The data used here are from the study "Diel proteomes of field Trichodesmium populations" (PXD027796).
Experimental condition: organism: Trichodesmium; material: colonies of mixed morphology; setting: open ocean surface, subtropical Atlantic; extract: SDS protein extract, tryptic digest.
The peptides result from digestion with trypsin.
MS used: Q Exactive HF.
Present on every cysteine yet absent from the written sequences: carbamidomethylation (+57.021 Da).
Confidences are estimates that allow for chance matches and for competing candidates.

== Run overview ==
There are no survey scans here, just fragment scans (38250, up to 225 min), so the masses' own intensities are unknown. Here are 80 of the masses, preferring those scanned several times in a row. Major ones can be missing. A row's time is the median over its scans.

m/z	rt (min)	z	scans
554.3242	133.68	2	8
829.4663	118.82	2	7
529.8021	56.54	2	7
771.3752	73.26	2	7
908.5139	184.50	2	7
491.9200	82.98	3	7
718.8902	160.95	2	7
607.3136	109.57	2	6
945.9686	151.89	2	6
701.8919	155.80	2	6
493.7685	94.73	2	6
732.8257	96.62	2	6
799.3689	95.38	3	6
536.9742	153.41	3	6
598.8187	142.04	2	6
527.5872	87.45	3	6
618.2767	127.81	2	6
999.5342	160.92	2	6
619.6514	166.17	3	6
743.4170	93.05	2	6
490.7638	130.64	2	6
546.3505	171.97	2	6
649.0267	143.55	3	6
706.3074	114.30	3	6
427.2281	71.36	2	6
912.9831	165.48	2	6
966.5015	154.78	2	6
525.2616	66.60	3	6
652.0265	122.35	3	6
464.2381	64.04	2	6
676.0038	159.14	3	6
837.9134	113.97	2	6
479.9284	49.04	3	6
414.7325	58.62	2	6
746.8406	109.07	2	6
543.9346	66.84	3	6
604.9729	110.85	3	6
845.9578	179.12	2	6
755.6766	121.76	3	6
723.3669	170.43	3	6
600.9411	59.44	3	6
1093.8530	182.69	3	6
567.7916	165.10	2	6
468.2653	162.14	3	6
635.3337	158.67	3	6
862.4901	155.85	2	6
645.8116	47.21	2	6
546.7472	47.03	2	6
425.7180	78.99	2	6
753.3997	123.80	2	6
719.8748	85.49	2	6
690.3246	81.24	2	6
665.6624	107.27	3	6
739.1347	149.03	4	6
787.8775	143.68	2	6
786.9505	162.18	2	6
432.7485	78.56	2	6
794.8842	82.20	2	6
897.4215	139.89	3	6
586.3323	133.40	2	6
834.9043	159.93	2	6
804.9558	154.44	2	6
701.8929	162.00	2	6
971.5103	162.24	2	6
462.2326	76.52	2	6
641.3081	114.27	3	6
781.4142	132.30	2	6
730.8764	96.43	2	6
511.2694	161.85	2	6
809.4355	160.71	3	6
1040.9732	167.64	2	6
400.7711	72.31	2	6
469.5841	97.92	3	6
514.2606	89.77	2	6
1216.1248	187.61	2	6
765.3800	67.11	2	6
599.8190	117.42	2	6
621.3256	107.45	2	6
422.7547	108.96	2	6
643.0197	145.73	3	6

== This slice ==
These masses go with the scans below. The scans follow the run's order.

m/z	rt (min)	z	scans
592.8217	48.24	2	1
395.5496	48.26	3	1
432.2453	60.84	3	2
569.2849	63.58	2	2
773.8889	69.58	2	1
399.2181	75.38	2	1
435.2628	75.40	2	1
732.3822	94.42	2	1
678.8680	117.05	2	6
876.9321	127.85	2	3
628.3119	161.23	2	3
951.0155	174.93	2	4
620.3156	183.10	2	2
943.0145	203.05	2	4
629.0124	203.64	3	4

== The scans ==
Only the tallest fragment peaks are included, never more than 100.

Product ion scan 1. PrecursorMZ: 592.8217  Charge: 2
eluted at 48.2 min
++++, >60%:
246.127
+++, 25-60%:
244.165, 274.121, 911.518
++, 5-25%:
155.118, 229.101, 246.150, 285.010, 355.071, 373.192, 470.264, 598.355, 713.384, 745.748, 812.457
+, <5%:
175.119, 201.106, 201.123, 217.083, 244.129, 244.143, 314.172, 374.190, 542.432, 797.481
Proposed peptide: CIVVDKPEPK
Confidence: 0.99
Assignments:
  244.129 internal DK
  244.165 y2
  246.127 a2
  274.121 b2
  314.172 internal VVD
  373.192 b3
  470.264 y4
  598.355 y5
  713.384 y6
  812.457 y7
  911.518 y8

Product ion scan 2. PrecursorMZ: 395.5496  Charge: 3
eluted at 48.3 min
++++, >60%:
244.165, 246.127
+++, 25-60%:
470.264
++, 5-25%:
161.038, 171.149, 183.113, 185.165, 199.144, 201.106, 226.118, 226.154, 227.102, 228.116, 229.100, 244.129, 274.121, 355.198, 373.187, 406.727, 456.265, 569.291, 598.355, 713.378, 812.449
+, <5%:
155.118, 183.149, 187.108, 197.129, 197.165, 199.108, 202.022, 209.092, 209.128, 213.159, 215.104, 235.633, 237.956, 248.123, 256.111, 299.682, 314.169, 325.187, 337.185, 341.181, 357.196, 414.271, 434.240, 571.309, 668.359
Same neutral mass as scan 1, in a different charge state and at about the same time. The peaks in common include that scan's b2, b3, y2, y4, y5 and y6.
Proposed peptide: CIVVDKPEPK
Confidence: 0.99
Assignments:
  171.149 internal VV-28
  185.165 internal IV-28
  187.108 y3^2+
  199.108 internal PE-28
  199.144 internal VV
  209.092 internal PE-18
  213.159 internal IV
  215.104 internal VD
  226.154 y2-18
  227.102 internal PE
  235.633 y4^2+
  244.129 internal DK
  244.165 y2
  246.127 a2
  256.111 b2-18
  274.121 b2
  299.682 y5^2+
  314.169 internal VVD
  341.181 internal DKP
  355.198 y3-18
  357.196 y6^2+
  373.187 b3
  406.727 b7^2+
  456.265 y8^2+
  470.264 y4
  598.355 y5
  713.378 y6
  812.449 b7

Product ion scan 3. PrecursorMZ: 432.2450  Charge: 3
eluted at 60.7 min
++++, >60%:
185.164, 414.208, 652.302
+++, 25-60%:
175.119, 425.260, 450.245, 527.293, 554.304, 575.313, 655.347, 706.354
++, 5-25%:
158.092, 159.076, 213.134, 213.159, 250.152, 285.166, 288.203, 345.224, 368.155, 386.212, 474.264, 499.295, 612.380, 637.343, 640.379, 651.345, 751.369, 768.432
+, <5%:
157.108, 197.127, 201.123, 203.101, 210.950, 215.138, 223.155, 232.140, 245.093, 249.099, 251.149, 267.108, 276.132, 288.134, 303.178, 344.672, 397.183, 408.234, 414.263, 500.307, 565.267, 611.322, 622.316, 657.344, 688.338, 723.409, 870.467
Proposed peptide: RQEILTEHIR
Confidence: 0.99
Assignments:
  157.108 y1-18
  158.092 y1-17
  175.119 y1
  197.127 internal LT-18
  213.134 y3^2+
  215.138 internal LT
  223.155 internal HI-28
  249.099 internal EH-18
  251.149 internal HI
  267.108 internal EH
  285.166 b2
  288.203 y2
  368.155 internal TEH
  386.212 a3
  397.183 b3-17
  408.234 y3-17
  414.208 b3
  425.260 y3
  499.295 a4
  527.293 b4
  554.304 y4
  612.380 a5
  637.343 y5-18
  640.379 b5
  655.347 y5
  723.409 b6-18
  768.432 y6
  870.467 b7

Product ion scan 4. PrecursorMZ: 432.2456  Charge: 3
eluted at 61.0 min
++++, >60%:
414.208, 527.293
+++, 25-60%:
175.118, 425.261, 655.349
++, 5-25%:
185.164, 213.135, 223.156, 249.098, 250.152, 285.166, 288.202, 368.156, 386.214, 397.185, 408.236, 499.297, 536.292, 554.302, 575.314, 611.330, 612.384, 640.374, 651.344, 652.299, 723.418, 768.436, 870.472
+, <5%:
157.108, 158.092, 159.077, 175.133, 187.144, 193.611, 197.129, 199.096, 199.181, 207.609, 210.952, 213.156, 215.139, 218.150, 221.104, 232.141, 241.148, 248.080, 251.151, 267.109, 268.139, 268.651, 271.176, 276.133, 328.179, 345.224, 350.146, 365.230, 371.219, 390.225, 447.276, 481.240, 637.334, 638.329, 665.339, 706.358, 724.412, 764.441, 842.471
The same precursor as scan 3 and at about the same time. Shared peaks include scan 3's b7, y1, y2, y3, y3^2+, y4, y5 and y6.
Proposed peptide: RQEILTEHIR
Confidence: 0.99
Assignments:
  157.108 y1-18
  158.092 y1-17
  175.118 y1
  187.144 internal LT-28
  197.129 internal LT-18
  199.096 b3-17^2+
  207.609 b3^2+
  213.135 y3^2+
  215.139 internal LT
  223.156 internal HI-28
  249.098 internal EH-18
  251.151 internal HI
  267.109 internal EH
  268.139 b2-17
  268.651 y4-18^2+
  271.176 y2-17
  285.166 b2
  288.202 y2
  328.179 y5^2+
  350.146 internal TEH-18
  368.156 internal TEH
  371.219 b6^2+
  386.214 a3
  397.185 b3-17
  408.236 y3-17
  414.208 b3
  425.261 y3
  481.240 internal LTEH
  499.297 a4
  527.293 b4
  536.292 y4-18
  554.302 y4
  612.384 a5
  637.334 y5-18
  638.329 y5-17
  640.374 b5
  655.349 y5
  723.418 b6-18
  768.436 y6
  842.471 a7
  870.472 b7

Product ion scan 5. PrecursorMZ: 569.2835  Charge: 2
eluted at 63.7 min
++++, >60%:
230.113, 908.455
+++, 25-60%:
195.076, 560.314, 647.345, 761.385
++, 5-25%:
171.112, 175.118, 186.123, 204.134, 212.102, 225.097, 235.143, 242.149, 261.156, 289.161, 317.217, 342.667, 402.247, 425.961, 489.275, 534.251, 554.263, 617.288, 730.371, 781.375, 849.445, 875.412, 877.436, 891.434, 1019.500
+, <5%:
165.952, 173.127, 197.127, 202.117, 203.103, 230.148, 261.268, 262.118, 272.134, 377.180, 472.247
Proposed peptide: TQFNSASLNR
Confidence: 0.99
Assignments:
  175.118 y1
  202.117 a2
  212.102 b2-18
  230.113 b2
  262.118 internal FN
  272.134 y2-17
  289.161 y2
  377.180 b3
  402.247 y3
  472.247 y4-17
  489.275 y4
  560.314 y5
  647.345 y6
  761.385 y7
  891.434 y8-17
  908.455 y8

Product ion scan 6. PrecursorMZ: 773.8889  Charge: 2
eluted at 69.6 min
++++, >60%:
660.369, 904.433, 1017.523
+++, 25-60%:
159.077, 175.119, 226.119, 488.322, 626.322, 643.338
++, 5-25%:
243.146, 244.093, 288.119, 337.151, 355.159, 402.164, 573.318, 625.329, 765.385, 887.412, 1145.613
Proposed peptide: SAENKLEN[Deamidated]GDITVR
Confidence: 0.99
Assignments:
  159.077 b2
  175.119 y1
  243.146 internal NK
  244.093 internal EN
  288.119 b3
  402.164 b4
  488.322 y4
  573.318 y10^2+
  625.329 b6-18
  626.322 b6-17
  643.338 b6
  660.369 y6
  765.385 prec-17^2+
  887.412 b8
  904.433 y8
  1017.523 y9
  1145.613 y10

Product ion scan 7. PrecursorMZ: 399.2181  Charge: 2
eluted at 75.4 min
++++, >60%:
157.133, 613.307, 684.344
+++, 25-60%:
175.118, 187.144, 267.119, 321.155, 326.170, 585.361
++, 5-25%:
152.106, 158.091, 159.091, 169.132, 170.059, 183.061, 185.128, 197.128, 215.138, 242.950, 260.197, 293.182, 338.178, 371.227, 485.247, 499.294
Proposed peptide: LAGAFYR
Confidence: 0.95
Assignments:
  157.133 a2
  158.091 y1-17
  175.118 y1
  185.128 b2
  321.155 y2-17
  338.178 y2
  485.247 y3
  613.307 y5
  684.344 y6

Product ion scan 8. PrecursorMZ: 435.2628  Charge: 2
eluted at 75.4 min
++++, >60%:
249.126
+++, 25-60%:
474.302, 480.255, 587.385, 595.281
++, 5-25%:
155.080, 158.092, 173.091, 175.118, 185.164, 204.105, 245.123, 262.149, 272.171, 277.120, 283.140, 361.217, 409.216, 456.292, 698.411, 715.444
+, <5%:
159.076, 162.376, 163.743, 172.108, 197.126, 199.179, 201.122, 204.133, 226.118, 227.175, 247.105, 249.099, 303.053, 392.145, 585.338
Proposed peptide: GPQLLVSR
Confidence: 0.99
Assignments:
  155.080 b2
  158.092 y1-17
  175.118 y1
  199.179 internal LL-28
  226.118 internal PQ
  227.175 internal LL
  245.123 y2-17
  262.149 y2
  283.140 b3
  361.217 y3
  456.292 y4-18
  474.302 y4
  587.385 y5
  698.411 y6-17
  715.444 y6

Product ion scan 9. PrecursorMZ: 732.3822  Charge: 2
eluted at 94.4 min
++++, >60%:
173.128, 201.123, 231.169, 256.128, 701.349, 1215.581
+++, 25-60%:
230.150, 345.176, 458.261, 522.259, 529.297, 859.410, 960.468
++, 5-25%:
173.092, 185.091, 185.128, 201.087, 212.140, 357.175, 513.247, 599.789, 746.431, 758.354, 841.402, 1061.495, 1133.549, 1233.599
Proposed peptide: TKDIAGDGTTTATVL
Confidence: 0.99
Assignments:
  173.092 internal TA
  173.128 internal TV-28
  185.128 internal IA
  201.123 internal TV
  212.140 b2-18
  230.150 b2
  231.169 y2
  345.176 b3
  357.175 internal DIAG
  458.261 b4
  522.259 b11-18^2+
  529.297 b5
  701.349 b7
  758.354 b8
  841.402 b9-18
  859.410 b9
  960.468 b10
  1061.495 b11
  1215.581 b13-18
  1233.599 b13

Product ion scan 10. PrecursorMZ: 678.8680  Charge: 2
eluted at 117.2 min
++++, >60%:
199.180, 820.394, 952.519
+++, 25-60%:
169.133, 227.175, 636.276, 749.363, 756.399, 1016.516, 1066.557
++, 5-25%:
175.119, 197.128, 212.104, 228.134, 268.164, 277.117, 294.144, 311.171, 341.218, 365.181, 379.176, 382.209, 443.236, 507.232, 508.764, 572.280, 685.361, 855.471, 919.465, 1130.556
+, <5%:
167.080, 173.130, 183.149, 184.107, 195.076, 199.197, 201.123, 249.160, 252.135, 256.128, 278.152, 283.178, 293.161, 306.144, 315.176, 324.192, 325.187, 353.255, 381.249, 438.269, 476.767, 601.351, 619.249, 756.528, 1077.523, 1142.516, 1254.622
Proposed peptide: LINPVAIEQGM[Oxidation]R
Confidence: 0.99
Assignments:
  169.133 internal PV-28
  175.119 y1
  184.107 internal NP-28
  197.128 internal PV
  199.180 a2
  212.104 internal NP
  227.175 b2
  228.134 internal IN
  268.164 internal PVA
  311.171 internal NPV
  315.176 y3-64
  324.192 b3-17
  325.187 internal INP
  341.218 b3
  379.176 y3
  381.249 internal PVAI
  382.209 internal NPVA
  438.269 b4
  443.236 y4-64
  476.767 y9-64^2+
  507.232 y4
  508.764 y9^2+
  572.280 y5-64
  619.249 y5-17
  636.276 y5
  685.361 y6-64
  749.363 y6
  756.399 y7-64
  820.394 y7
  855.471 y8-64
  919.465 y8
  952.519 y9-64
  1016.516 y9
  1066.557 y10-64
  1130.556 y10

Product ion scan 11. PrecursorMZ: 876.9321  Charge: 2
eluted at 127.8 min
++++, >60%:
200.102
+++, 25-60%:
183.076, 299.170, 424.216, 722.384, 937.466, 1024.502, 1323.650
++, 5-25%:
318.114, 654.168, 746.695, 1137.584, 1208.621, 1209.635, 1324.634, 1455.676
Proposed peptide: AQVMDALSSQANIGGYK
Confidence: 0.99
Assignments:
  183.076 b2-17
  200.102 b2
  299.170 b3
  424.216 y4
  722.384 y7
  937.466 y9
  1024.502 y10
  1137.584 y11
  1208.621 y12
  1209.635 y12 iso1
  1323.650 y13

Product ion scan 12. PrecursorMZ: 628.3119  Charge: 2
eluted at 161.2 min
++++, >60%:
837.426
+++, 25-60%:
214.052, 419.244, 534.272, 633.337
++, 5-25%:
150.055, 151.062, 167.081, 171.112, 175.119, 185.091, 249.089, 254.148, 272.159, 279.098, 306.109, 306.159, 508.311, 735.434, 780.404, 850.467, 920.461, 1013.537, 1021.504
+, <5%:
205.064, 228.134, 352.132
Proposed peptide: GITM[Oxidation]GFVDLMR
Confidence: 0.99
Assignments:
  171.112 b2
  175.119 y1
  205.064 internal M[Oxidation]G
  249.089 internal TM[Oxidation]
  254.148 b3-18
  272.159 b3
  306.109 internal TM[Oxidation]G
  306.159 y2
  352.132 internal M[Oxidation]GF
  419.244 y3
  534.272 y4
  633.337 y5
  780.404 y6
  837.426 y7
  920.461 y8-64
  1021.504 y9-64

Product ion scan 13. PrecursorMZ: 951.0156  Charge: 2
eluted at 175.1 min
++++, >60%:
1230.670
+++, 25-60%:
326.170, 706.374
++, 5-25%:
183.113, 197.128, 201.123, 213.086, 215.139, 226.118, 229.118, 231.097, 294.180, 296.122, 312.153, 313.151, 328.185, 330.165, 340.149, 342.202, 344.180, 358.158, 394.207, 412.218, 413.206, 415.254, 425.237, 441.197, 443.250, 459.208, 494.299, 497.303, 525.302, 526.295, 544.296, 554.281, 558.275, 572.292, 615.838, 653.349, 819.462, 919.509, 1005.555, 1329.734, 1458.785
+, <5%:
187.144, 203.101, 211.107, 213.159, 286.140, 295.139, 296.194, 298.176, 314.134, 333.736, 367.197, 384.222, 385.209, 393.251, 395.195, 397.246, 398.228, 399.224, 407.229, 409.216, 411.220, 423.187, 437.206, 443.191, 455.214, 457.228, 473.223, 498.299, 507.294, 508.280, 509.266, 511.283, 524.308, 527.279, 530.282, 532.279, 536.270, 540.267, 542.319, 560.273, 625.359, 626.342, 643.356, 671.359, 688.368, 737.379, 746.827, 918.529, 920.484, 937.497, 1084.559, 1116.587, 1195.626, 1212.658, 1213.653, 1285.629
Proposed peptide: LTEVEVPQSVLPDTVFK
Confidence: 0.99
Assignments:
  183.113 internal TV-18
  187.144 a2
  197.128 b2-18
  201.123 internal TV
  203.101 internal TE-28
  211.107 internal EV-18
  213.086 internal PD
  213.159 internal VL
  215.139 b2
  226.118 internal PQ
  229.118 internal EV
  231.097 internal TE
  294.180 y2
  295.139 internal PQS-18
  296.122 internal PDT-18
  312.153 internal TEV-18
  313.151 internal PQS
  314.134 internal PDT
  326.170 b3-18
  328.185 internal VEV
  330.165 internal TEV
  340.149 internal EVE-18
  344.180 b3
  358.158 internal EVE
  393.251 y3
  397.246 internal SVLP
  412.218 internal VPQS
  415.254 a4
  425.237 b4-18
  443.250 b4
  457.228 internal EVEV
  459.208 internal TEVE
  494.299 y4
  525.302 internal PQSVL
  544.296 a5
  554.281 b5-18
  560.273 internal PDTVF
  572.292 b5
  615.838 y11^2+
  653.349 b6-18
  671.359 b6
  688.368 y6-18
  706.374 y6
  819.462 y7
  918.529 y8
  1005.555 y9
  1116.587 y10-17
  1212.658 y11-18
  1213.653 y11-17
  1230.670 y11
  1329.734 y12
  1458.785 y13

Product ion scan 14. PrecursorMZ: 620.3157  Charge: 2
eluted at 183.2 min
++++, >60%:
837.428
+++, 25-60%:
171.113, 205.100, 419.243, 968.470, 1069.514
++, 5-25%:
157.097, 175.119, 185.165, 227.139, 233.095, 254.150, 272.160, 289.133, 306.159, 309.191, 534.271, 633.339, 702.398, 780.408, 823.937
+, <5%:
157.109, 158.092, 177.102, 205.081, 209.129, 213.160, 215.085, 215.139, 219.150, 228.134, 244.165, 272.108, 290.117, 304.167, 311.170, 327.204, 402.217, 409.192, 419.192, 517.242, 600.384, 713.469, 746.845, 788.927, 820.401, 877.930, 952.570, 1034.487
Against scan 12, this peptide measures about 15.99 Da lighter. Shared peaks include that scan's b3, y1, y2, y3, y4, y5, y6 and y7.
Proposed peptide: GITMGFVDLMR
Confidence: 0.99
Assignments:
  157.109 y1-18
  158.092 y1-17
  171.113 b2
  175.119 y1
  205.100 internal TM-28
  215.085 internal TM-18
  215.139 internal IT
  233.095 internal TM
  244.165 a3
  254.150 b3-18
  272.108 internal TMG-18
  272.160 b3
  289.133 y2-17
  290.117 internal TMG
  304.167 internal GFV
  306.159 y2
  402.217 y3-17
  419.192 internal GFVD
  419.243 y3
  517.242 y4-17
  534.271 y4
  633.339 y5
  780.408 y6
  820.401 y7-17
  837.428 y7
  968.470 y8
  1069.514 y9

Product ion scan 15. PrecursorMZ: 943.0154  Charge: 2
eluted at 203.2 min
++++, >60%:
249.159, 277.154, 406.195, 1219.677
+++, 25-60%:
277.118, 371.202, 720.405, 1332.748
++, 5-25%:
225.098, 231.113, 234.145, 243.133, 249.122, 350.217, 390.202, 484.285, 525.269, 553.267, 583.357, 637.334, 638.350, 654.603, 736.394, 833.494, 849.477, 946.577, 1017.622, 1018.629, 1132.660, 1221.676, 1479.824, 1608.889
Proposed peptide: YLEFISDAIIHVLHSK
Confidence: 0.99
Assignments:
  225.098 internal HS
  234.145 y2
  243.133 internal LE
  249.122 internal EF-28
  249.159 a2
  277.118 internal EF
  277.154 b2
  350.217 internal IHV
  371.202 y3
  390.202 internal LEF
  406.195 b3
  484.285 y4
  525.269 a4
  553.267 b4
  583.357 y5
  720.405 y6
  833.494 y7
  946.577 y8
  1017.622 y9
  1018.629 y9 iso1
  1132.660 y10
  1219.677 y11
  1332.748 y12
  1479.824 y13
  1608.889 y14

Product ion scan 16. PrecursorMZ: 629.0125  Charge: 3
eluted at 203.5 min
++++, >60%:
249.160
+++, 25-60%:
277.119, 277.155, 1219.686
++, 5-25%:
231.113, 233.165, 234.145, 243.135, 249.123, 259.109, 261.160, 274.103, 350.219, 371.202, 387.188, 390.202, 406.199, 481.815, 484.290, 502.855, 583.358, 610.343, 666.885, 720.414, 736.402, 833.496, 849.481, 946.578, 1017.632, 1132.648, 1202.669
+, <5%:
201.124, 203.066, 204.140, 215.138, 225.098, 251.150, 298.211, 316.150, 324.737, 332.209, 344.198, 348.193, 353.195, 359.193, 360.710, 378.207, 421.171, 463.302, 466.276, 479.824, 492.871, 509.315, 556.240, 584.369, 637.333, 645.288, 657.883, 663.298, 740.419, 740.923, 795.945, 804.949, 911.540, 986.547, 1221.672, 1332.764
Same neutral mass as scan 15, at another charge and at about the same time. Recurring here: that scan's y5, y6, y7, y8, y9, y10, y11 and y12.
Proposed peptide: YLEFISDAIIHVLHSK
Confidence: 0.99
Assignments:
  201.124 internal IS
  203.066 internal SD
  215.138 internal LE-28
  225.098 internal HS
  233.165 internal FI-28
  234.145 y2
  243.135 internal LE
  249.123 internal EF-28
  249.160 a2
  251.150 internal IH
  259.109 internal EF-18
  261.160 internal FI
  274.103 internal SDA
  277.119 internal EF
  277.155 b2
  298.211 internal AII
  316.150 internal ISD
  348.193 internal FIS
  350.219 internal IHV
  353.195 y3-18
  360.710 y6^2+
  371.202 y3
  378.207 a3
  387.188 internal ISDA
  390.202 internal LEF
  406.199 b3
  463.302 internal IIHV
  466.276 y4-18
  484.290 y4
  509.315 y9^2+
  583.358 y5
  610.343 y11^2+
  657.883 y12-18^2+
  666.885 y12^2+
  720.414 y6
  740.419 y13^2+
  740.923 y13^2+ iso1
  795.945 y14-18^2+
  804.949 y14^2+
  833.496 y7
  946.578 y8
  1017.632 y9
  1132.648 y10
  1202.669 y11-17
  1219.686 y11
  1332.764 y12

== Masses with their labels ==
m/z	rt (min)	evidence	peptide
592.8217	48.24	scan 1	CIVVDKPEPK
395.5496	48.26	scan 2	CIVVDKPEPK
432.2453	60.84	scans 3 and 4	RQEILTEHIR
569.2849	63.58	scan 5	TQFNSASLNR
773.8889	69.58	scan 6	SAENKLEN[Deamidated]GDITVR
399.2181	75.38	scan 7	LAGAFYR
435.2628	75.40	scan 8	GPQLLVSR
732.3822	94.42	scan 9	TKDIAGDGTTTATVL
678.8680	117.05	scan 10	LINPVAIEQGM[Oxidation]R
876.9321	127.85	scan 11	AQVMDALSSQANIGGYK
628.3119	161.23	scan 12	GITM[Oxidation]GFVDLMR
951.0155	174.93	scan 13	LTEVEVPQSVLPDTVFK
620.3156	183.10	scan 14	GITMGFVDLMR
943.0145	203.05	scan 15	YLEFISDAIIHVLHSK
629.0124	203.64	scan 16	YLEFISDAIIHVLHSK